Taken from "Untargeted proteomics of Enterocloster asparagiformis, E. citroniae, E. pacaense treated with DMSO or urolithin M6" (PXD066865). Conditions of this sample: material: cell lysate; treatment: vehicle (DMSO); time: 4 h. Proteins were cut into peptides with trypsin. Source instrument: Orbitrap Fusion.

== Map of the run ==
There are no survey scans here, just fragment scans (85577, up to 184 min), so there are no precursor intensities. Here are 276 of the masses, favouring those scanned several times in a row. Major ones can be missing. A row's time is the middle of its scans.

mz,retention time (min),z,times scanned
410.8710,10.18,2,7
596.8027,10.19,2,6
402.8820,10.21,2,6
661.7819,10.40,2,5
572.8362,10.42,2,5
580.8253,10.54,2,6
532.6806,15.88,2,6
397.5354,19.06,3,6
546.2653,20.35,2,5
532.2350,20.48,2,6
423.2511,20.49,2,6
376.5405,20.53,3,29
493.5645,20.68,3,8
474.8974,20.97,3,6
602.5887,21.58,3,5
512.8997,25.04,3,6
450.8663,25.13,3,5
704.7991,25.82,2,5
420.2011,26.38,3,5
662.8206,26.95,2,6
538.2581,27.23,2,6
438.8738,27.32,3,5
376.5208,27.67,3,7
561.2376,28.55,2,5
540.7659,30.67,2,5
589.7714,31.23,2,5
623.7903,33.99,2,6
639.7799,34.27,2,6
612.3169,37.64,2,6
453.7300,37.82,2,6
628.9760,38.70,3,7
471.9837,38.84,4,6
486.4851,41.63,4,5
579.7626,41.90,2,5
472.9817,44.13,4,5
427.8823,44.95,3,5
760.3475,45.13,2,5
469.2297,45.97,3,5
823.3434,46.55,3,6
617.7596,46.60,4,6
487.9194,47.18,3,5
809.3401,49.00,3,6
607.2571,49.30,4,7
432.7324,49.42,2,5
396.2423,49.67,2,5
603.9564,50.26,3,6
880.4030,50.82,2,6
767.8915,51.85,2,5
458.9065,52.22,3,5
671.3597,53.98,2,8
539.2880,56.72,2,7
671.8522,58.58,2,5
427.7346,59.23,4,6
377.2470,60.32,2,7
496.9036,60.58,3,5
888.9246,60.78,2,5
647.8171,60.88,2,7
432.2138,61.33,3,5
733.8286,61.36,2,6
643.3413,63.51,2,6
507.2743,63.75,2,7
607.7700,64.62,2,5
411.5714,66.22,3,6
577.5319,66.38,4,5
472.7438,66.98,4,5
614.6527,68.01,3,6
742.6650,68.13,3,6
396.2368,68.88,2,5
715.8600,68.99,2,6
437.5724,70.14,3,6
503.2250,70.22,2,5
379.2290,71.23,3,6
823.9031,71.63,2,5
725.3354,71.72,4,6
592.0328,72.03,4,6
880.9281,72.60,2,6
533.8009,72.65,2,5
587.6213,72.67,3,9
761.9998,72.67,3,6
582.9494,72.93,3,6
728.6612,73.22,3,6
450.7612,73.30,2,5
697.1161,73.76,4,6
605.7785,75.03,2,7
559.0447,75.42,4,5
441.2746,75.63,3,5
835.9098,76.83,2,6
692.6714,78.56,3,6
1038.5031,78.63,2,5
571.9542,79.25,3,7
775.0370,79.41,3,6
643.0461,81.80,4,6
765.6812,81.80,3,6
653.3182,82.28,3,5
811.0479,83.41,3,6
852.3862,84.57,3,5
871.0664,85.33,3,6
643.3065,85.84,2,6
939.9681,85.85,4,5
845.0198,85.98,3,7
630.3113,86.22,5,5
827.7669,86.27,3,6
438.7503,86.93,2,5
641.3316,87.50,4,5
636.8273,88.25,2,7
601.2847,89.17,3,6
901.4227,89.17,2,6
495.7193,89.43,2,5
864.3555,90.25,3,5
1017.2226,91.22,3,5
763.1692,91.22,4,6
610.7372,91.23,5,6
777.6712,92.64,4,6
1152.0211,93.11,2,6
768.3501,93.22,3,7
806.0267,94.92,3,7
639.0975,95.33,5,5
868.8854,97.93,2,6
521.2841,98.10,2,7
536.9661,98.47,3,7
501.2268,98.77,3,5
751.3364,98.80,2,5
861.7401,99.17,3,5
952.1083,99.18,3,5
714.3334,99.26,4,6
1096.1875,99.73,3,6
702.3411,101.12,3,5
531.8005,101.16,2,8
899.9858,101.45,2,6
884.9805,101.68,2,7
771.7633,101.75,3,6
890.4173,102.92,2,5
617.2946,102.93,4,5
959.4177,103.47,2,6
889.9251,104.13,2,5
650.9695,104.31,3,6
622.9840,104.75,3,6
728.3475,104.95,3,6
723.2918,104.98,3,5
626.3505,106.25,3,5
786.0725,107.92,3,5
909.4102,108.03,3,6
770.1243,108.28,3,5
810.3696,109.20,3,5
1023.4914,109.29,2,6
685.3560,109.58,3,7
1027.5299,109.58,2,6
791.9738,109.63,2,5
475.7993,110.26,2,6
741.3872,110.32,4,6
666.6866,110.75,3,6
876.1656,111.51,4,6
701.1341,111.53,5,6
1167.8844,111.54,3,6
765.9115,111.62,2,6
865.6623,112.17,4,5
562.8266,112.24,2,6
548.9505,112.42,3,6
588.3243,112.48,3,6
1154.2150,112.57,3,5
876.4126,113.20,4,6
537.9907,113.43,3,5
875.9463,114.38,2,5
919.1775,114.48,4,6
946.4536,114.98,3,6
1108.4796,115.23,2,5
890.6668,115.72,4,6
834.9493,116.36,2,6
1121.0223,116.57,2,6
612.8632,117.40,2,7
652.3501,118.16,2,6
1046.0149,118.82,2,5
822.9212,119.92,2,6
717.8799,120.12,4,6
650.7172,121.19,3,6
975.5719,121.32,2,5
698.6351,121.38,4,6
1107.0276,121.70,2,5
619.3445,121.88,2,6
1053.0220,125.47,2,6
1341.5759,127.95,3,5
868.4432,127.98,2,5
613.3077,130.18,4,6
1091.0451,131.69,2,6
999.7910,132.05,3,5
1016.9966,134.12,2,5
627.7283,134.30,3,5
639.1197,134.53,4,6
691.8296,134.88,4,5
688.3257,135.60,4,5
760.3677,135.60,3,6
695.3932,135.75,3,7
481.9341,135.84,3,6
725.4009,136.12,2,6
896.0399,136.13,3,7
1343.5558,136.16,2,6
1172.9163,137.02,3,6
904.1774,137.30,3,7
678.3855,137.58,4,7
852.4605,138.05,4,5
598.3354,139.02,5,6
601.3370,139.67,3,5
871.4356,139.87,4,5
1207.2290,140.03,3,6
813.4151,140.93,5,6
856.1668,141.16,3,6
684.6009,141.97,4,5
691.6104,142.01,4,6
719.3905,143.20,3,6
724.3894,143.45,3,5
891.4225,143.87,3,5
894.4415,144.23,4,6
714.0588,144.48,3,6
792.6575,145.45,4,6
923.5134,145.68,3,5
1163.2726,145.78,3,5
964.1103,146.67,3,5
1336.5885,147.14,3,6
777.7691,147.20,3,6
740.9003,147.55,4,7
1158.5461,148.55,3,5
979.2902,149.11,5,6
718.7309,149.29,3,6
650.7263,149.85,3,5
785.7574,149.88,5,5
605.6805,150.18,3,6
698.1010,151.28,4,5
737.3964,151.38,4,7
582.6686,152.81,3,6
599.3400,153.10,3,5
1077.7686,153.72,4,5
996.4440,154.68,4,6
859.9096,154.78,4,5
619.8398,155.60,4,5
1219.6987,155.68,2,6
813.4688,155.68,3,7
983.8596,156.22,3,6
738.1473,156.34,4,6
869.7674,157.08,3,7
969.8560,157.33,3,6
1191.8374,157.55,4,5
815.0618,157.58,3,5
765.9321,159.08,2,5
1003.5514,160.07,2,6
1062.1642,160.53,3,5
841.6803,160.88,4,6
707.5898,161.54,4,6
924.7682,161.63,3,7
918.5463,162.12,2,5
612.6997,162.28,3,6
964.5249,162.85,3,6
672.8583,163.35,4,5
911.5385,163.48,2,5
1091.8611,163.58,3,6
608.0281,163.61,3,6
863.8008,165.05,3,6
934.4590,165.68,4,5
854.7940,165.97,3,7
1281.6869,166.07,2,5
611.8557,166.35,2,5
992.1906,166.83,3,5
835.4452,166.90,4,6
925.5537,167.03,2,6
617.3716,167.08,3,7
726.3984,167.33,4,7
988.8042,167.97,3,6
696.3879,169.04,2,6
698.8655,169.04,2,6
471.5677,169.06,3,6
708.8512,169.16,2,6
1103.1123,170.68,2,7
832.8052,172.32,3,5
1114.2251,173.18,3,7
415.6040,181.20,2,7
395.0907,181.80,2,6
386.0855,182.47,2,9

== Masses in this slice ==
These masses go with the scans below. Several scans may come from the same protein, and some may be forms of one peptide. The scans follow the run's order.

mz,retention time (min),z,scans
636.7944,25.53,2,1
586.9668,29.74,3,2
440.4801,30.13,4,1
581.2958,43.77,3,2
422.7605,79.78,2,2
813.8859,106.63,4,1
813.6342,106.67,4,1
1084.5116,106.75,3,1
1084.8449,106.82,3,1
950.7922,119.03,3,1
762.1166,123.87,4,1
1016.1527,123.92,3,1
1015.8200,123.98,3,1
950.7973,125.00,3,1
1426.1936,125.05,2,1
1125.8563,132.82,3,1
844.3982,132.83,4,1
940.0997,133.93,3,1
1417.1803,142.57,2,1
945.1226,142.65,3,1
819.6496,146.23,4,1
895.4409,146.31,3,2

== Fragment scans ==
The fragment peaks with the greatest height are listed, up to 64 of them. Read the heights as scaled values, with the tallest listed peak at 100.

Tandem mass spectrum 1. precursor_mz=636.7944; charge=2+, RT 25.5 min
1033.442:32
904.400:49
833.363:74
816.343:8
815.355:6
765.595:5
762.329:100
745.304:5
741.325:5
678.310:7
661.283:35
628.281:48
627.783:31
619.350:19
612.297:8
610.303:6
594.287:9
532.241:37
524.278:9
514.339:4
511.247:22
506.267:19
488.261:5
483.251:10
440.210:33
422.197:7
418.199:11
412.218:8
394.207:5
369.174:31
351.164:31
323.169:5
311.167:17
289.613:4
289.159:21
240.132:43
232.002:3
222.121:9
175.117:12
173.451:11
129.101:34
Interpreted peaks: y1 = 175.117 | b2-H2O = 222.121 | b2 = 240.132 | y2 = 289.159 | b3-H2O = 351.164 | b3 = 369.174 | a4 = 412.218 | y3 = 418.199 | b4-H2O = 422.197 | b4 = 440.210 | a5 = 483.251 | b5 = 511.247 | y4 = 532.241 | b6-H2O = 594.287 | b6 = 612.297 | prec-H2O++ = 627.783 | prec-NH3++ = 628.281 | y5 = 661.283 | y6-NH3 = 745.304 | y6 = 762.329 | y7-H2O = 815.355 | y7-NH3 = 816.343 | y7 = 833.363 | y8 = 904.400 | y9 = 1033.442
Plausible peptides: {"(-17.03)-QKEAATENENR": "confident"}

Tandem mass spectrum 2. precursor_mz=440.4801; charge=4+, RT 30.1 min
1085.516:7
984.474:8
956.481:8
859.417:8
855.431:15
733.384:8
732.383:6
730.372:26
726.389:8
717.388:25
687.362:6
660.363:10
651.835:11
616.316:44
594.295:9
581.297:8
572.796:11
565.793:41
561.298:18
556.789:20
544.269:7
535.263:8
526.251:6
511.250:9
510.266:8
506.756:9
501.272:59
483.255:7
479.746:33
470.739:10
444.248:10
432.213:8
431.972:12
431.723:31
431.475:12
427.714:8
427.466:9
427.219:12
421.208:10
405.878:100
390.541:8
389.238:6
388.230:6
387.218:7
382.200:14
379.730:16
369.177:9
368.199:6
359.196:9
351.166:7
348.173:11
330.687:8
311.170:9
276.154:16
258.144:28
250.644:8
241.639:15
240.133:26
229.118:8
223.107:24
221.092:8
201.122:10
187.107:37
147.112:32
Interpreted peaks: y1 = 147.112 | b2-NH3 = 240.133 | y2-H2O = 258.144 | y2 = 276.154 | b3-NH3 = 369.177 | y6++ = 379.730 | y3 = 389.238 | y7++ = 444.248 | y8++ = 501.272 | b5-H2O = 510.266 | b5-NH3 = 511.250 | y9-H2O++ = 556.789 | y9++ = 565.793 | y10++ = 616.316 | y11++ = 651.835
Plausible peptides: {"QKEAATENENRVIEK": "confident"}

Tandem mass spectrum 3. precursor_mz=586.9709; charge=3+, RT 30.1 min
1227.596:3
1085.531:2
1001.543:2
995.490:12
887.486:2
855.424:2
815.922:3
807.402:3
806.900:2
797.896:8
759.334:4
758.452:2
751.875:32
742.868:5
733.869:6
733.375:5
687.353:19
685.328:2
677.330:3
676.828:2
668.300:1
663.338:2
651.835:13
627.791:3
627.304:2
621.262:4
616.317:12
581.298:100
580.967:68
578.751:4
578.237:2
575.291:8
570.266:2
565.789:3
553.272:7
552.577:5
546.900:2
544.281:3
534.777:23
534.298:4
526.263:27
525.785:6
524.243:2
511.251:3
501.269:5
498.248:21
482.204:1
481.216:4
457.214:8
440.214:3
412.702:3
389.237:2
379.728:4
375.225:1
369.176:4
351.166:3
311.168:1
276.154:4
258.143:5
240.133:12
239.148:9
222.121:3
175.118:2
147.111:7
The same neutral mass as scan 2, at another charge and at about the same time. Recurring here: scan 2's y1, y2, y3, y6++, y8++, y9++, y10++ and y11++.
Interpreted peaks: y1 = 147.111 | b2-H2O = 239.148 | b2-NH3 = 240.133 | y2-H2O = 258.143 | y2 = 276.154 | b3-NH3 = 369.176 | y6++ = 379.728 | y3 = 389.237 | b4-NH3 = 440.214 | y8++ = 501.269 | b5-NH3 = 511.251 | y14+++ = 544.281 | y9++ = 565.789 | prec-H2O+++ = 580.967 | prec-NH3+++ = 581.298 | y10++ = 616.317 | b11-H2O++ = 627.304 | b11-NH3++ = 627.791 | y11++ = 651.835 | b12-H2O++ = 676.828 | b12-NH3++ = 677.330 | y12++ = 687.353 | b13-H2O++ = 733.375 | b13-NH3++ = 733.869 | y13-H2O++ = 742.868 | y13++ = 751.875 | y6 = 758.452 | b14-H2O++ = 797.896 | b14++ = 806.900 | y14-NH3++ = 807.402 | y14++ = 815.922 | y7 = 887.486 | y8 = 1001.543
Plausible peptides: {"QKEAATENENRVIEK": "confident"}

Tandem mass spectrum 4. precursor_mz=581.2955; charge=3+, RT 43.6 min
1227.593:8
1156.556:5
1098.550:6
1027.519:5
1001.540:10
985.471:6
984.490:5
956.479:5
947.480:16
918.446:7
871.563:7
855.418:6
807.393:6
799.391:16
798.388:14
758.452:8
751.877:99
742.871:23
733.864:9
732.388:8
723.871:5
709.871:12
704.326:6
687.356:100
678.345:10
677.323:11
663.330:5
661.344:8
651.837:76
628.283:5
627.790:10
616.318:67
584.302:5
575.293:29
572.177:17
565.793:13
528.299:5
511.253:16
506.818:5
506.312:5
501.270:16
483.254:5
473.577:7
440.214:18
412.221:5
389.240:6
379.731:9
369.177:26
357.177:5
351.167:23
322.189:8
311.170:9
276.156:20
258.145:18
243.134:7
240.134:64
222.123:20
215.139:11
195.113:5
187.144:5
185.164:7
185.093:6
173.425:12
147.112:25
Against scan 3, the neutral mass is about 17.03 Da lighter. Shared peaks include that scan's y6++, y8, y8++, y9++, y10++, y11++, y12++ and y13++. Shifted by that mass, divided by the ion's charge: that scan's b14++ to 798.388.
Interpreted peaks: y1 = 147.112 | b3++ = 185.093 | internal IE-CO = 215.139 | b2-H2O = 222.123 | b2 = 240.134 | internal IE = 243.134 | y2-H2O = 258.145 | y2 = 276.156 | b3-H2O = 351.167 | b3 = 369.177 | y6++ = 379.731 | y3 = 389.240 | a4 = 412.221 | b4 = 440.214 | a5 = 483.254 | y8++ = 501.270 | b5 = 511.253 | y9++ = 565.793 | prec-H2O+++ = 575.293 | y10++ = 616.318 | b11++ = 627.790 | y11++ = 651.837 | b12++ = 677.323 | y12-H2O++ = 678.345 | y12++ = 687.356 | b13++ = 733.864 | y13-H2O++ = 742.871 | y13++ = 751.877 | y6 = 758.452 | b14++ = 798.388 | y8 = 1001.540
Plausible peptides: {"(-17.03)-QKEAATENENRVIEK": "confident"}

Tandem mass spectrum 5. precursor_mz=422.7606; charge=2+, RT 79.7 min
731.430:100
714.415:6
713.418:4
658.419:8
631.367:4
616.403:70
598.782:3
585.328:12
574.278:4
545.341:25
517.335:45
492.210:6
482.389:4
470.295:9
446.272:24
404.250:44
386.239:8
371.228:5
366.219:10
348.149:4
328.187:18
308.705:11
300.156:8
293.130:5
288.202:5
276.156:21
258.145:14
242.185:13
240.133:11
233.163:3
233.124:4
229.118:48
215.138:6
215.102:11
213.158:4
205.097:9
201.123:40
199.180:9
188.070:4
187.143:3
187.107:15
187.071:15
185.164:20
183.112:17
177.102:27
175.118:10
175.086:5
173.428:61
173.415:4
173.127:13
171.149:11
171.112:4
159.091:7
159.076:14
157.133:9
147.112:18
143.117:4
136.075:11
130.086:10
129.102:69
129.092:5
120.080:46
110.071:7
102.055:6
Interpreted peaks: imm(E) = 102.055 | y1-H2O = 129.102 | y1-NH3 = 130.086 | y1 = 147.112 | a2 = 201.123 | b2 = 229.118 | y2-H2O = 242.185 | y5++ = 308.705 | b3 = 328.187 | y6++ = 366.219 | internal EKI = 371.228 | internal VEKI = 470.295 | y4 = 517.335 | b5 = 585.328 | y5 = 616.403 | y6-H2O = 713.418 | y6 = 731.430
Plausible peptides: {"IDVEKIK": "tentative", "LDIKVEK": "doubtful"}
The fragments do not clearly separate these candidates.

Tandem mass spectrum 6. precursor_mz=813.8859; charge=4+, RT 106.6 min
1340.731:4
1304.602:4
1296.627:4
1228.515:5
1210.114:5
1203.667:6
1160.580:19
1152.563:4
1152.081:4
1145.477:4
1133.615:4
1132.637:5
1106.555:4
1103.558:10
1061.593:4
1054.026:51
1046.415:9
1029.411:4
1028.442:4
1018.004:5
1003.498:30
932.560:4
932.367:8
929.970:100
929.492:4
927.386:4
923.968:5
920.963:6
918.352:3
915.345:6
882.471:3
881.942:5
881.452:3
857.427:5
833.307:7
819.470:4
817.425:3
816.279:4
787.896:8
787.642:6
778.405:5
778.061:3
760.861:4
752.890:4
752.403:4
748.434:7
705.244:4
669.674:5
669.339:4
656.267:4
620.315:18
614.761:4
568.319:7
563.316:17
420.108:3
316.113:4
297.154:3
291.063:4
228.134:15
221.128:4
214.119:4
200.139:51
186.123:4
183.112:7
Interpreted peaks: internal GK = 186.123 | a2 = 200.139 | internal VN = 214.119 | b2 = 228.134 | internal EC[+58.0055] = 291.063 | internal GEE = 316.113 | internal EEC[+58.0055] = 420.108 | y5 = 563.316 | y17+++ = 620.315 | internal PEEYH = 656.267 | y18+++ = 669.339 | y18+++ 13C = 669.674 | y7 = 748.434 | y14++ = 752.403 | b7-NH3 = 816.279 | y8 = 819.470 | b7 = 833.307 | y16++ = 881.452 | b8-NH3 = 915.345 | y17-H2O++ = 920.963 | y17++ = 929.970 | b8 = 932.367 | y9 = 932.560 | y18++ = 1003.498 | b9 = 1046.415 | y19++ = 1054.026 | y10 = 1061.593 | y20++ = 1103.558 | y11 = 1132.637 | b10 = 1145.477 | y21-NH3++ = 1152.081 | y21++ = 1160.580 | y12 = 1203.667 | y22++ = 1210.114 | b11-H2O = 1228.515 | y13 = 1340.731
Plausible peptides: {"NIGEEC[+58.0055]EVNVTFPEEYHAAELAGKPATFK selected as M+1": "fairly confident"}

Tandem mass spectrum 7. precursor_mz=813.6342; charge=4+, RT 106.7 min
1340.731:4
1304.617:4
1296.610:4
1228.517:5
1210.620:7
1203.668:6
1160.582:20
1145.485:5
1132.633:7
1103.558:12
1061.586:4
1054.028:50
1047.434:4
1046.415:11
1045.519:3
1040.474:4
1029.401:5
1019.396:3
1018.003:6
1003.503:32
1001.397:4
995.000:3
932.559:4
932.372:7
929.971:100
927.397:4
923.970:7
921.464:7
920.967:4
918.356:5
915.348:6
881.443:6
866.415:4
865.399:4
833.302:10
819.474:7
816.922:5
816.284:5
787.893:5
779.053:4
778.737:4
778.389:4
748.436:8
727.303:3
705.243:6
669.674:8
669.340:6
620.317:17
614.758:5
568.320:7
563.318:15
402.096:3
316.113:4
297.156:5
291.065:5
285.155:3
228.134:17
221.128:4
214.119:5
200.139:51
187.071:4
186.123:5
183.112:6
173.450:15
Interpreted peaks: internal GK = 186.123 | internal GE = 187.071 | a2 = 200.139 | internal VN = 214.119 | b2 = 228.134 | b3 = 285.155 | internal EC[+58.0055] = 291.065 | internal GEE = 316.113 | y5 = 563.318 | y17+++ = 620.317 | y18+++ = 669.340 | y18+++ 13C = 669.674 | internal PEEYHA = 727.303 | y7 = 748.436 | y15++ = 816.922 | y8 = 819.474 | b7 = 833.302 | y16++ = 881.443 | b8-NH3 = 915.348 | y17-H2O++ = 920.967 | y17-NH3++ = 921.464 | y17++ = 929.971 | b8 = 932.372 | y9 = 932.559 | y18-NH3++ = 995.000 | y18++ = 1003.503 | y19-NH3++ = 1045.519 | b9 = 1046.415 | y19++ = 1054.028 | y10 = 1061.586 | y20++ = 1103.558 | y11 = 1132.633 | b10 = 1145.485 | y21++ = 1160.582 | y12 = 1203.668 | b11-H2O = 1228.517 | y13 = 1340.731
Plausible peptides: {"NIGEEC[+58.0055]EVNVTFPEEYHAAELAGKPATFK": "fairly confident"}

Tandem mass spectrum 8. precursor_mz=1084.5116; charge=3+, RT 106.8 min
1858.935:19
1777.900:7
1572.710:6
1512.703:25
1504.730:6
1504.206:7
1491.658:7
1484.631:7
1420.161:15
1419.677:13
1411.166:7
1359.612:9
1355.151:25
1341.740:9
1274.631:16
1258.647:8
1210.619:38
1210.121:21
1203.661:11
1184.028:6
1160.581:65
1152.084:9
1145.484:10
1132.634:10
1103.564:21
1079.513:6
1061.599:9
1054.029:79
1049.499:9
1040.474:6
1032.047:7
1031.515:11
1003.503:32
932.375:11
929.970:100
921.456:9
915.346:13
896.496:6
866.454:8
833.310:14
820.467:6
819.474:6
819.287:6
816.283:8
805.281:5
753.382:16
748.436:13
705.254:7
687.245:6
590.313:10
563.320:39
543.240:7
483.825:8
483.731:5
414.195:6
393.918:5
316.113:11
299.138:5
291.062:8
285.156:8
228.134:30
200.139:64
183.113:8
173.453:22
Same neutral mass as scan 7, in a different charge state and at about the same time. Shared peaks include that scan's y10, y11, y12, y17++, y18++, y19++, y20++ and y21++.
Interpreted peaks: a2 = 200.139 | b2 = 228.134 | b3 = 285.156 | internal EC[+58.0055] = 291.062 | internal GEE = 316.113 | b4 = 414.195 | b5 = 543.240 | y5 = 563.320 | y7 = 748.436 | b7-NH3 = 816.283 | y8 = 819.474 | b7 = 833.310 | b8-NH3 = 915.346 | y17-NH3++ = 921.456 | y17++ = 929.970 | b8 = 932.375 | y18++ = 1003.503 | y19++ = 1054.029 | y10 = 1061.599 | y20++ = 1103.564 | y11 = 1132.634 | b10 = 1145.484 | y21-NH3++ = 1152.084 | y21++ = 1160.581 | y12 = 1203.661 | y22++ = 1210.121 | y22++ 13C = 1210.619 | y23++ = 1274.631 | y24++ = 1355.151 | y25-NH3++ = 1411.166 | y25++ = 1419.677 | b26-H2O++ = 1420.161 | y27-NH3++ = 1504.206 | y27++ = 1512.703 | y17 = 1858.935
Plausible peptides: {"NIGEEC[+58.0055]EVNVTFPEEYHAAELAGKPATFK": "fairly confident"}

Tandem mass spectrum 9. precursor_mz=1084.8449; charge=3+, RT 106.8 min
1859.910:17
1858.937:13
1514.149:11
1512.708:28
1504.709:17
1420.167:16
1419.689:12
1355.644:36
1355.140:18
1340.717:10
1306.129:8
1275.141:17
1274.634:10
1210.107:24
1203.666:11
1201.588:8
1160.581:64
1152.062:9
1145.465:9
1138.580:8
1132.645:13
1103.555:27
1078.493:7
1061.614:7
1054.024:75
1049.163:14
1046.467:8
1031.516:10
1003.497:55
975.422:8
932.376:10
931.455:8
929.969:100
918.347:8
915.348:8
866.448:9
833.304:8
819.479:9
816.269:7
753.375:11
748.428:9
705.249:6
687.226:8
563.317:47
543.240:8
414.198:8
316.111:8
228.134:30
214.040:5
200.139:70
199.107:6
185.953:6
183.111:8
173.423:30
Interpreted peaks: a2 = 200.139 | b2 = 228.134 | internal GEE = 316.111 | b4 = 414.198 | b5 = 543.240 | y5 = 563.317 | b6-NH3 = 687.226 | y7 = 748.428 | b7-NH3 = 816.269 | y8 = 819.479 | b7 = 833.304 | b8-NH3 = 915.348 | y17++ = 929.969 | b8 = 932.376 | y18++ = 1003.497 | y19++ = 1054.024 | y10 = 1061.614 | prec-H2O+++ = 1078.493 | y20++ = 1103.555 | y11 = 1132.645 | b10 = 1145.465 | y21-NH3++ = 1152.062 | y21++ = 1160.581 | y22-NH3++ = 1201.588 | y12 = 1203.666 | y22++ = 1210.107 | y23++ = 1274.634 | y23++ 13C = 1275.141 | y13 = 1340.717 | y24++ = 1355.140 | y24++ 13C = 1355.644 | y25++ = 1419.689 | b26-H2O++ = 1420.167 | y27++ = 1512.708 | y17 = 1858.937
Plausible peptides: {"NIGEEC[+58.0055]EVNVTFPEEYHAAELAGKPATFK selected as M+1": "fairly confident"}

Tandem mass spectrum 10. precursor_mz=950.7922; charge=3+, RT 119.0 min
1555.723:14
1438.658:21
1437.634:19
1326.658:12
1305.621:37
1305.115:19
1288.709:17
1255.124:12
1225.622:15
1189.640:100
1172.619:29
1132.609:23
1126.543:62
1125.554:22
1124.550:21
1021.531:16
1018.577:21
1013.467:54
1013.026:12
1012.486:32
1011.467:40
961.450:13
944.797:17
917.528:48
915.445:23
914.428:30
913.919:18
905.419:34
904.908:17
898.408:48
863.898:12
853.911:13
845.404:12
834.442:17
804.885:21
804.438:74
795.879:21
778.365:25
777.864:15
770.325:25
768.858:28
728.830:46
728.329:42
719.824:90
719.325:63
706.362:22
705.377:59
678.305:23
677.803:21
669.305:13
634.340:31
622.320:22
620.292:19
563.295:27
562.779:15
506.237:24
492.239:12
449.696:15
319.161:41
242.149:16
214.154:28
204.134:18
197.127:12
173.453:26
Interpreted peaks: y2 = 204.134 | a2 = 214.154 | b2 = 242.149 | y3 = 319.161 | y6 = 622.320 | b6-NH3 = 669.305 | b15-NH3++ = 804.885 | b16-H2O++ = 853.911 | y17-NH3++ = 898.408 | prec-H2O+++ = 944.797 | y9 = 1013.467 | b9-NH3 = 1021.531 | y10 = 1126.543 | y11 = 1225.622 | y24++ = 1305.115 | y24++ 13C = 1305.621 | y12 = 1326.658
Plausible peptides: {"QITVEDRPVADGDQTVIDFEGFVDGK": "fairly confident"}

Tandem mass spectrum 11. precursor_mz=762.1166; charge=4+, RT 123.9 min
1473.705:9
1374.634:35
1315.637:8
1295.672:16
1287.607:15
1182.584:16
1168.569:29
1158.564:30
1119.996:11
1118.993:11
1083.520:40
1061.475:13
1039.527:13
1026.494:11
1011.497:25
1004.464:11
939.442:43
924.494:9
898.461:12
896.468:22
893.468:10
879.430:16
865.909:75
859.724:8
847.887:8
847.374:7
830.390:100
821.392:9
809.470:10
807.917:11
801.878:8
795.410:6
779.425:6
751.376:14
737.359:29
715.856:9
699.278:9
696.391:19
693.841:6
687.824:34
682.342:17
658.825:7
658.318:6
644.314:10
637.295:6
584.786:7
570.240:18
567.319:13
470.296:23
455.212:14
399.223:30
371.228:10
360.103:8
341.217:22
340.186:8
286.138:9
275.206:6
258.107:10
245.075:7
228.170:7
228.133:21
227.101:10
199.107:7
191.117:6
Interpreted peaks: internal PE-CO = 199.107 | internal PE = 227.101 | b2 = 228.170 | internal DE = 245.075 | internal AGE = 258.107 | y2 = 275.206 | internal GEV = 286.138 | b3-NH3 = 340.186 | internal DDE = 360.103 | internal KEL = 371.228 | internal PELD = 455.212 | b4 = 470.296 | internal PELDD = 570.240 | b10++ = 584.786 | b11++ = 658.318 | b11++ 13C = 658.825 | y5 = 682.342 | y11++ = 687.824 | b12++ = 693.841 | b6 = 696.391 | internal PELDDE = 699.278 | y12++ = 737.359 | y13++ = 801.878 | b7 = 809.470 | y14++ = 830.390 | y15++ = 865.909 | y7 = 896.468 | b8 = 924.494 | y16++ = 939.442 | y8 = 1011.497 | b9 = 1039.527 | y18++ = 1061.475 | y19++ = 1118.993 | y9 = 1158.564 | b10 = 1168.569 | y10 = 1287.607 | b11 = 1315.637 | y11 = 1374.634 | y12 = 1473.705
Plausible peptides: {"VKELPELDDEFAGEVSEFDTLDEYKK": "confident"}
Probably mixed in: VQLVGFGNFEVSAR (2+), giving b2 = 228.133 | b3 = 341.217 | y8 = 879.430 | y9 = 1026.494 | y10 = 1083.520 | y11 = 1182.584 | y12 = 1295.672

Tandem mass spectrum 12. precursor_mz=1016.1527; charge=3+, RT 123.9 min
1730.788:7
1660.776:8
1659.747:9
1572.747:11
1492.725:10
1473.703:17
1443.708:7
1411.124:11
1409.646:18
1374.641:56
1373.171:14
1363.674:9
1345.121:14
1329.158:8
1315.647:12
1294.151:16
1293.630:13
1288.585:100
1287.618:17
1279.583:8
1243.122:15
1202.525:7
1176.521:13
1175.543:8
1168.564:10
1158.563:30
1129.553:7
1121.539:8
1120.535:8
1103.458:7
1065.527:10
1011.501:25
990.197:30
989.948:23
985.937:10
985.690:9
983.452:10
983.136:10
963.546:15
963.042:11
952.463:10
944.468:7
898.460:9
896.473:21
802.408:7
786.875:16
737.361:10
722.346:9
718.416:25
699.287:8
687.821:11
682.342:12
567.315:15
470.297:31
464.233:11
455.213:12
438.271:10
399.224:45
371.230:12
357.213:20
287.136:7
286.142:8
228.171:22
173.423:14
Interpreted peaks: b2 = 228.171 | internal GEV = 286.142 | b3 = 357.213 | internal KEL = 371.230 | y3 = 438.271 | internal PELD = 455.213 | b4 = 470.297 | y4 = 567.315 | y5 = 682.342 | y11++ = 687.821 | internal PELDDE = 699.287 | b13++ = 722.346 | y12++ = 737.361 | b14++ = 786.875 | y7 = 896.473 | y8 = 1011.501 | y9 = 1158.563 | b10 = 1168.564 | y20++ = 1175.543 | y22-H2O++ = 1279.583 | y10 = 1287.618 | y22++ = 1288.585 | b11 = 1315.647 | y23++ = 1345.121 | y11 = 1374.641 | y24++ = 1409.646 | b13 = 1443.708 | y12 = 1473.703 | b14 = 1572.747 | y15 = 1730.788
Plausible peptides: {"VKELPELDDEFAGEVSEFDTLDEYKK selected as M+1": "confident"}

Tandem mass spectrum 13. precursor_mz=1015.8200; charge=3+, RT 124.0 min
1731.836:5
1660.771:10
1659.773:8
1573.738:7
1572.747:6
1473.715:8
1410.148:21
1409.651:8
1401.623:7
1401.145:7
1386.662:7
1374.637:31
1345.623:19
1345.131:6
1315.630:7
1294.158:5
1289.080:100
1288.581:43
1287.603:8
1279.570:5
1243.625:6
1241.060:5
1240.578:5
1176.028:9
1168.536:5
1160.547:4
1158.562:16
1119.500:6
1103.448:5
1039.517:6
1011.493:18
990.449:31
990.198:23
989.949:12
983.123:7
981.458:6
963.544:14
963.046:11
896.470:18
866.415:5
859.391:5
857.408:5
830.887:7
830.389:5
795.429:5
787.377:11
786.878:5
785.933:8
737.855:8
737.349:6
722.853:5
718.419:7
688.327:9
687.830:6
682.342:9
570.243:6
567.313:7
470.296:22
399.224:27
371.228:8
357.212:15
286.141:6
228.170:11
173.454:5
Same neutral mass as scan 11, in a different charge state and at about the same time. The peaks in common include that scan's y8, y9, y10, y11, y11++, y12, y12++ and y14++.
Interpreted peaks: b2 = 228.170 | internal GEV = 286.141 | b3 = 357.212 | internal KEL = 371.228 | b4 = 470.296 | y4 = 567.313 | internal PELDD = 570.243 | y5 = 682.342 | y11++ = 687.830 | y11++ 13C = 688.327 | y12++ = 737.349 | y12++ 13C = 737.855 | b14++ = 786.878 | y6 = 795.429 | y14++ = 830.389 | y14++ 13C = 830.887 | y15-NH3++ = 857.408 | y7 = 896.470 | y8 = 1011.493 | b9 = 1039.517 | y9 = 1158.562 | y22-H2O++ = 1279.570 | y10 = 1287.603 | y22++ = 1288.581 | y22++ 13C = 1289.080 | b11 = 1315.630 | y23++ = 1345.131 | y23++ 13C = 1345.623 | y11 = 1374.637 | b12 = 1386.662 | y24-NH3++ = 1401.145 | y24++ = 1409.651 | y24++ 13C = 1410.148 | y12 = 1473.715 | b14 = 1572.747 | b14 13C = 1573.738 | y14 = 1659.773 | y14 13C = 1660.771
Plausible peptides: {"VKELPELDDEFAGEVSEFDTLDEYKK": "confident"}

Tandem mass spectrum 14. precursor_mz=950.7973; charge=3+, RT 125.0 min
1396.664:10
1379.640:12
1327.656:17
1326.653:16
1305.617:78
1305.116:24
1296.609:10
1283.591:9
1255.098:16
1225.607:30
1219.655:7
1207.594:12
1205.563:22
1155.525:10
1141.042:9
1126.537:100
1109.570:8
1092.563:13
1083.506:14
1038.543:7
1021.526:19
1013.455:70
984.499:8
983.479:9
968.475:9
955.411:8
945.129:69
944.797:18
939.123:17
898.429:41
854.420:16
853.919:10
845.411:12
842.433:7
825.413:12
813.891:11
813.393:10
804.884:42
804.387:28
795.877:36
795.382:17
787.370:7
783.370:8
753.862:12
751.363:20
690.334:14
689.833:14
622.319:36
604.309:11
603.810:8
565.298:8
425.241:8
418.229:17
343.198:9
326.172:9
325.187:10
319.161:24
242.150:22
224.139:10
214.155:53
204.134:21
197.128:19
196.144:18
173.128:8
The same precursor as scan 10, but 6 min later. Shared peaks include scan 10's y2, y3, y6, y9, y10, y11, y12 and y24++.
Interpreted peaks: internal PV = 197.128 | y2 = 204.134 | a2 = 214.155 | b2-H2O = 224.139 | b2 = 242.150 | y3 = 319.161 | b3-H2O = 325.187 | b3-NH3 = 326.172 | b3 = 343.198 | y4 = 418.229 | b4-NH3 = 425.241 | y5 = 565.298 | b11-H2O++ = 603.810 | y6-H2O = 604.309 | y6 = 622.319 | b13-H2O++ = 689.833 | b13-H2O++ 13C = 690.334 | y7 = 751.363 | b14-H2O++ = 753.862 | b15-H2O++ = 804.387 | b15-NH3++ = 804.884 | b15++ = 813.393 | y15++ = 813.891 | b7-NH3 = 825.413 | b7 = 842.433 | b16-H2O++ = 853.919 | b16-NH3++ = 854.420 | y8 = 898.429 | prec-H2O+++ = 944.797 | prec-NH3+++ = 945.129 | b18-NH3++ = 968.475 | y9 = 1013.455 | b9-NH3 = 1021.526 | b10-NH3 = 1092.563 | y10 = 1126.537 | b11-NH3 = 1207.594 | y11 = 1225.607 | y24-NH3++ = 1296.609 | y24++ = 1305.116 | y12 = 1326.653 | y12 13C = 1327.656 | b13-NH3 = 1379.640 | b13 = 1396.664
Plausible peptides: {"QITVEDRPVADGDQTVIDFEGFVDGK": "confident"}

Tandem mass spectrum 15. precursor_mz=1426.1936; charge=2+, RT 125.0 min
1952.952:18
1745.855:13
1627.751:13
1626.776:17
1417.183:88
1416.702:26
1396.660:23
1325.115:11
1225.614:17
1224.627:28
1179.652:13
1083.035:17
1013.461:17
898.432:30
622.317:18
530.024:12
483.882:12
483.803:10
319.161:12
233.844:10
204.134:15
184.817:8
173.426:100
Interpreted peaks: y2 = 204.134 | y3 = 319.161 | y6 = 622.317 | y8 = 898.432 | y9 = 1013.461 | y20++ = 1083.035 | b11 = 1224.627 | y11 = 1225.614 | b13 = 1396.660 | prec-H2O++ = 1416.702 | prec-NH3++ = 1417.183 | y15 = 1626.776 | b18 = 1952.952
Plausible peptides: {"QITVEDRPVADGDQTVIDFEGFVDGK selected as M+1": "fairly confident"}

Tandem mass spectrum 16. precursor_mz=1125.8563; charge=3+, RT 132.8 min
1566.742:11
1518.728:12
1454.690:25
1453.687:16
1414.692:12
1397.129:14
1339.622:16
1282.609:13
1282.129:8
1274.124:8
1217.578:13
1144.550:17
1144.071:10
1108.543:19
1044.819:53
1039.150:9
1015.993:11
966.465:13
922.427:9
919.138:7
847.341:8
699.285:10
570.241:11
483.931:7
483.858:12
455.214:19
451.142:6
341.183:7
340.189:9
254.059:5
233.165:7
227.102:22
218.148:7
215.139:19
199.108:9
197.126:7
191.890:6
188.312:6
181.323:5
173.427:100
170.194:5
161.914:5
Interpreted peaks: a2 = 215.139 | y2 = 218.148 | b3 = 340.189 | internal PELD = 455.214 | internal PELDD = 570.241 | internal PELDDE = 699.285 | y27+++ = 1044.819 | y19++ = 1108.543 | y20++ = 1144.071 | y21++ = 1217.578 | y22++ = 1282.129 | y23++ = 1339.622 | y24++ = 1397.129 | y25++ = 1453.687 | y27++ = 1566.742
Plausible peptides: {"ELPELDDEFAGEVSEFDTLDEYKKDIEAK selected as M+1": "fairly confident"}

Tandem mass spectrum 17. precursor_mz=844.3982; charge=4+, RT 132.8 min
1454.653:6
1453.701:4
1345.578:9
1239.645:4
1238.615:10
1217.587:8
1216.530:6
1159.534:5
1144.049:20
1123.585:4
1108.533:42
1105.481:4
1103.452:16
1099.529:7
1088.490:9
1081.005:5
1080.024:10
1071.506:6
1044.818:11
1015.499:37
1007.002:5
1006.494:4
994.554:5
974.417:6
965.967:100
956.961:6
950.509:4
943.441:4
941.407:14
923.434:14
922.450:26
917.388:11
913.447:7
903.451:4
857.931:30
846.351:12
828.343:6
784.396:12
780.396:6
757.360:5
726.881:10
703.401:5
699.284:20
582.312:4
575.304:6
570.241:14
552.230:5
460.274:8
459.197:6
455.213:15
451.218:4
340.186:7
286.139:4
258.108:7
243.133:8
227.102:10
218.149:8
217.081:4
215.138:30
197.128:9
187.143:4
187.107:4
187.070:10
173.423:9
Interpreted peaks: internal GE = 187.070 | internal VS = 187.107 | a2 = 215.138 | internal SE = 217.081 | y2 = 218.149 | internal PE = 227.102 | b2 = 243.133 | internal AGE = 258.108 | internal GEV = 286.139 | b3 = 340.186 | b4-H2O = 451.218 | internal PELD = 455.213 | y4 = 460.274 | internal PELDD = 570.241 | y5 = 575.304 | b5 = 582.312 | internal PELDDE = 699.284 | y6 = 703.401 | y12++ = 726.881 | y13++ = 784.396 | y14++ = 857.931 | y15-H2O++ = 913.447 | y15++ = 922.450 | b8 = 941.407 | y16-H2O++ = 956.961 | y16++ = 965.967 | y8 = 994.554 | y17-H2O++ = 1006.494 | y17-H2O++ 13C = 1007.002 | y17++ = 1015.499 | y27+++ = 1044.818 | y18-NH3++ = 1071.506 | y18++ = 1080.024 | y19-H2O++ = 1099.529 | y19++ = 1108.533 | y20++ = 1144.049 | b11 = 1216.530 | y21++ = 1217.587 | y10 = 1238.615 | b12 = 1345.578
Plausible peptides: {"ELPELDDEFAGEVSEFDTLDEYKKDIEAK": "confident"}

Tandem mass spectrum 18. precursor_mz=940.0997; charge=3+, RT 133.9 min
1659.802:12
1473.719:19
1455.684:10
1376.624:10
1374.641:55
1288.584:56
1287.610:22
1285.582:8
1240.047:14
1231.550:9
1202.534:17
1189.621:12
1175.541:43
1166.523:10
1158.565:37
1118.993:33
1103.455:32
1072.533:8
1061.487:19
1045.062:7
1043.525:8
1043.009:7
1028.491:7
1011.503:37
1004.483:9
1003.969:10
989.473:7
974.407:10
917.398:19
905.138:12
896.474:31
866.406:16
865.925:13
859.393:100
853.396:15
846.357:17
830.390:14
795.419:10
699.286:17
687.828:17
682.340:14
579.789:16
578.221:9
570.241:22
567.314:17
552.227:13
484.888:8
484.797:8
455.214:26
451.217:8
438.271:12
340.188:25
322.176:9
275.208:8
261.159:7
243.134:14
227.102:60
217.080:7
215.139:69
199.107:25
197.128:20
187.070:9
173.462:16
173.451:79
Compared with scan 11, this peptide measures about 227.16 Da lighter. Shared peaks include scan 11's y10, y11, y11++, y12, y14++, y15++, y18++ and y19++. Shifted by that mass: that scan's b4 to 243.134 (b2 here).
Interpreted peaks: internal GE = 187.070 | internal PE-CO = 199.107 | a2 = 215.139 | internal SE = 217.080 | internal PE = 227.102 | b2 = 243.134 | y2 = 275.208 | b3-H2O = 322.176 | b3 = 340.188 | y3 = 438.271 | b4-H2O = 451.217 | internal PELD = 455.214 | y4 = 567.314 | internal PELDD = 570.241 | y9++ = 579.789 | y5 = 682.340 | y11++ = 687.828 | internal PELDDE = 699.286 | y6 = 795.419 | y14++ = 830.390 | y22+++ = 859.393 | y15++ = 865.925 | y7 = 896.474 | y17++ = 1003.969 | y8 = 1011.503 | y18++ = 1061.487 | y19++ = 1118.993 | y9 = 1158.565 | y20-H2O++ = 1166.523 | y20++ = 1175.541 | y21-NH3++ = 1231.550 | y21++ = 1240.047 | y10 = 1287.610 | y22++ = 1288.584 | y11 = 1374.641 | y12-H2O = 1455.684 | y12 = 1473.719 | y14 = 1659.802
Plausible peptides: {"ELPELDDEFAGEVSEFDTLDEYKK": "confident"}

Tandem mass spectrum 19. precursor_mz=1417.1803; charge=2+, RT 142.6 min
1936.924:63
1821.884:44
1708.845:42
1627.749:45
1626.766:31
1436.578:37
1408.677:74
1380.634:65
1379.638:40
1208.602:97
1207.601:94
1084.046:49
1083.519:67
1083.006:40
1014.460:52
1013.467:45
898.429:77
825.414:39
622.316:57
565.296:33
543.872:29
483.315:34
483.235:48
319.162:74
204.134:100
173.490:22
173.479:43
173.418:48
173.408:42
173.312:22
Against scan 10, this peptide measures about 17.01 Da lighter. The peaks in common include that scan's y2, y3, y6 and y9.
Interpreted peaks: y2 = 204.134 | y3 = 319.162 | y5 = 565.296 | y6 = 622.316 | b7 = 825.414 | y8 = 898.429 | y9 = 1013.467 | b11 = 1207.601 | y11-NH3 = 1208.602 | b13 = 1379.638 | b13 13C = 1380.634 | prec-NH3++ = 1408.677 | y15 = 1626.766
Plausible peptides: {"(-17.03)-QITVEDRPVADGDQTVIDFEGFVDGK": "fairly confident"}

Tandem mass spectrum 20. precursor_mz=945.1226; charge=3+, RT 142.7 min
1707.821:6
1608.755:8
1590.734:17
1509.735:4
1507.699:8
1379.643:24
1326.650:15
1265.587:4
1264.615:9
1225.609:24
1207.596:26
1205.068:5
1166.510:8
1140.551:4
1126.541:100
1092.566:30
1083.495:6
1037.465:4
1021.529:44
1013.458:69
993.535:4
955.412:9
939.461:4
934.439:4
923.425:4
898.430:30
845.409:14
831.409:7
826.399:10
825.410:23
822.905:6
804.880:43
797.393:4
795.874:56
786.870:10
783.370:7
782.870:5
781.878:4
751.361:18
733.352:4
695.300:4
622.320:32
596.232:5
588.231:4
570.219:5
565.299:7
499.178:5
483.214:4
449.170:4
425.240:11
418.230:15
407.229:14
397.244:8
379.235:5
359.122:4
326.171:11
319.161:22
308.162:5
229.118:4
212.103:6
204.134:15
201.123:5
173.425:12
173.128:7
Same neutral mass as scan 19, in a different charge state and at about the same time. The peaks in common include scan 19's b11, b13, y2, y3, y5, y6, y8 and y9.
Interpreted peaks: internal TV-CO = 173.128 | internal TV = 201.123 | y2 = 204.134 | internal VE = 229.118 | b3-H2O = 308.162 | y3 = 319.161 | b3 = 326.171 | internal ADGD = 359.122 | a4 = 397.244 | b4-H2O = 407.229 | y4 = 418.230 | b4 = 425.240 | internal DFEG = 449.170 | y5 = 565.299 | y6 = 622.320 | y7-H2O = 733.352 | y7 = 751.361 | b15-H2O++ = 795.874 | b15++ = 804.880 | b7 = 825.410 | b16-H2O++ = 845.409 | y8 = 898.430 | a9 = 993.535 | y9 = 1013.458 | b9 = 1021.529 | b10 = 1092.566 | y10 = 1126.541 | y21++ = 1140.551 | y22++ = 1205.068 | b11 = 1207.596 | y11 = 1225.609 | b12 = 1264.615 | y12 = 1326.650 | b13 = 1379.643 | b14 = 1507.699 | b15-H2O = 1590.734 | b15 = 1608.755 | b16 = 1707.821
Plausible peptides: {"(-17.03)-QITVEDRPVADGDQTVIDFEGFVDGK": "confident"}

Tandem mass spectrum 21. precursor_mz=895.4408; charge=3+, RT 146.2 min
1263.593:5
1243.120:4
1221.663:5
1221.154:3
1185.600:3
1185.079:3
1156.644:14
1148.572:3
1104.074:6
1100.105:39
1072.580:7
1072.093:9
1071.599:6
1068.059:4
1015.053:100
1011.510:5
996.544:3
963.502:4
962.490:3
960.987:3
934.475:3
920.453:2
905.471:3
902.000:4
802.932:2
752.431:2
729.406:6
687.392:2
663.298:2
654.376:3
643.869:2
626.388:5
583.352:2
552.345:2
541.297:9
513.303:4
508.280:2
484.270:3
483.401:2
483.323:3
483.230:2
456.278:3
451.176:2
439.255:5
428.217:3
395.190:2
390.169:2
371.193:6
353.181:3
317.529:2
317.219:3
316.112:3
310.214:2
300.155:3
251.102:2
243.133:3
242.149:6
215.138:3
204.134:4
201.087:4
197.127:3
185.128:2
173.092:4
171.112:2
Interpreted peaks: a2 = 173.092 | b2 = 201.087 | y2 = 204.134 | b3 = 316.112 | y3 = 317.219 | b6 = 663.298 | y6 = 687.392 | y17++ = 960.987 | y8 = 963.502 | y18++ = 1011.510 | y19++ = 1068.059
Plausible peptides: {"AEDYALTIGSHSFIDTFEEQLIGK": "fairly confident"}
Probably mixed in: AGLELGIPEYLVFRQPFPGPGLGVR (3+), giving b3 = 242.149 | b4 = 371.193 | b6 = 541.297 | b7 = 654.376

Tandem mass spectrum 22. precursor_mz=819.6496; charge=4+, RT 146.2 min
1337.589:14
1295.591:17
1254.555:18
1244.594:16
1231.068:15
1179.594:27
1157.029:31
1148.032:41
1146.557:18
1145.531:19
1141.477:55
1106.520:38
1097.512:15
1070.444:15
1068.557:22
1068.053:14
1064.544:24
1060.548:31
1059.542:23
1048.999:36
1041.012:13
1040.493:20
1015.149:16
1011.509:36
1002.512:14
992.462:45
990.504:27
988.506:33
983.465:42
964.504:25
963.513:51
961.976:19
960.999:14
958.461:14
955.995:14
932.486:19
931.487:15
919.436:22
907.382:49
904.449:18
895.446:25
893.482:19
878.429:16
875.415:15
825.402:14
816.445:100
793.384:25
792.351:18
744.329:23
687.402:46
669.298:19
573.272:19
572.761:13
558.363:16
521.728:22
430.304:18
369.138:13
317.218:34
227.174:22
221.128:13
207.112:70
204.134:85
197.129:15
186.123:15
Relative to scan 21, this peptide measures about 591.27 Da heavier. The peaks in common include scan 21's y2, y3, y6, y8, y17++, y18++ and y19++. Moved by the same mass: that scan's b2 to 792.351 (b8 here), b3 to 907.382 (b9 here), b6 to 1254.555 (b12 here).
Interpreted peaks: y2-H2O = 186.123 | y2 = 204.134 | a2 = 207.112 | internal LI = 227.174 | y3 = 317.218 | y4 = 430.304 | y5 = 558.363 | b13-H2O++ = 669.298 | y6 = 687.402 | b8 = 792.351 | y7 = 816.445 | b17++ = 875.415 | y24+++ = 895.446 | y16++ = 904.449 | b9 = 907.382 | y17++ = 960.999 | y8 = 963.513 | b19-H2O++ = 983.465 | b19++ = 992.462 | y18-H2O++ = 1002.512 | y18++ = 1011.509 | b20-NH3++ = 1040.493 | b20++ = 1048.999 | y19-NH3++ = 1059.542 | y9 = 1064.544 | y19++ = 1068.053 | y19++ 13C = 1068.557 | b10 = 1070.444 | b21-H2O++ = 1097.512 | b21++ = 1106.520 | b11 = 1141.477 | b22-H2O++ = 1148.032 | b22++ = 1157.029 | y10 = 1179.594 | b12 = 1254.555 | b13-H2O = 1337.589
Plausible peptides: {"SFDGGKAEDYALTIGSHSFIDTFEEQLIGK": "confident"}

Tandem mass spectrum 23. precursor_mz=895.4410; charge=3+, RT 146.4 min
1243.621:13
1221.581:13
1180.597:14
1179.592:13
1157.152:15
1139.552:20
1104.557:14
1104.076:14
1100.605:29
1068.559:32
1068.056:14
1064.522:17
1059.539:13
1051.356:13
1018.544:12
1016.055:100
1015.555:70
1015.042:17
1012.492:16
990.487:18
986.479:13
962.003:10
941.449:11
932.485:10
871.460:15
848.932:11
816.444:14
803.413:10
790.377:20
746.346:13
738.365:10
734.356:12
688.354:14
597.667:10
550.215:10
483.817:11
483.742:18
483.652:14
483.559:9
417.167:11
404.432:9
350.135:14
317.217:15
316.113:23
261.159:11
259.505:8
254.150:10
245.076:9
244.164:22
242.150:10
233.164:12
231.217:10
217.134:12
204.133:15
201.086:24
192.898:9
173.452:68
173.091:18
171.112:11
Same precursor as scan 21 and at about the same time. Shared peaks include scan 21's b2, b3, y2, y3 and y19++.
Interpreted peaks: a2 = 173.091 | b2 = 201.086 | y2 = 204.133 | b3 = 316.113 | y3 = 317.217 | b5 = 550.215 | y7 = 816.444 | y19-NH3++ = 1059.539 | y19++ = 1068.056 | y19++ 13C = 1068.559 | y10 = 1179.592 | y10 13C = 1180.597
Plausible peptides: {"AEDYALTIGSHSFIDTFEEQLIGK": "fairly confident"}

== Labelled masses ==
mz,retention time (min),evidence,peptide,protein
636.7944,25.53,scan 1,(-17.03)-QKEAATENENR,tig
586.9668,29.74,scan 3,QKEAATENENRVIEK,tig
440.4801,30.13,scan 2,QKEAATENENRVIEK,tig
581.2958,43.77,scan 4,(-17.03)-QKEAATENENRVIEK,tig
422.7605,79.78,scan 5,IDVEKIK (uncertain),-
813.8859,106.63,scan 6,NIGEEC[+58.0055]EVNVTFPEEYHAAELAGKPATFK selected as M+1,tig
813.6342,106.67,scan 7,NIGEEC[+58.0055]EVNVTFPEEYHAAELAGKPATFK,tig
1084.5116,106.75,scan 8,NIGEEC[+58.0055]EVNVTFPEEYHAAELAGKPATFK,tig
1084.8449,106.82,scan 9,NIGEEC[+58.0055]EVNVTFPEEYHAAELAGKPATFK selected as M+1,tig
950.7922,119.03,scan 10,QITVEDRPVADGDQTVIDFEGFVDGK,tig
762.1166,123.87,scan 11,VKELPELDDEFAGEVSEFDTLDEYKK,tig
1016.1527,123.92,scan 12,VKELPELDDEFAGEVSEFDTLDEYKK selected as M+1,tig
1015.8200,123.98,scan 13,VKELPELDDEFAGEVSEFDTLDEYKK,tig
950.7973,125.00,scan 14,QITVEDRPVADGDQTVIDFEGFVDGK,tig
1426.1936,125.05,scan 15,QITVEDRPVADGDQTVIDFEGFVDGK selected as M+1,tig
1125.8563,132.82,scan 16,ELPELDDEFAGEVSEFDTLDEYKKDIEAK selected as M+1,tig
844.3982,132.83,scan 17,ELPELDDEFAGEVSEFDTLDEYKKDIEAK,tig
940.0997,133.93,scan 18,ELPELDDEFAGEVSEFDTLDEYKK,tig
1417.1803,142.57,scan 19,(-17.03)-QITVEDRPVADGDQTVIDFEGFVDGK,tig
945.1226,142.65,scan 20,(-17.03)-QITVEDRPVADGDQTVIDFEGFVDGK,tig
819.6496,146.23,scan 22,SFDGGKAEDYALTIGSHSFIDTFEEQLIGK,tig
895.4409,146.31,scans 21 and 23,AEDYALTIGSHSFIDTFEEQLIGK,tig

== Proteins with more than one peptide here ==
- Scans 1, 2, 3, 4, 6, 7, 8, 9, 10, 11, 12, 13, 14, 15, 16, 17, 18, 19, 20, 21, 22 and 23: 9 peptides of Trigger factor (tig, A0A3E2VFI7, Enterocloster citroniae). These scans cover residues 152-236, 244-274 and 280-294 of its 428 residues.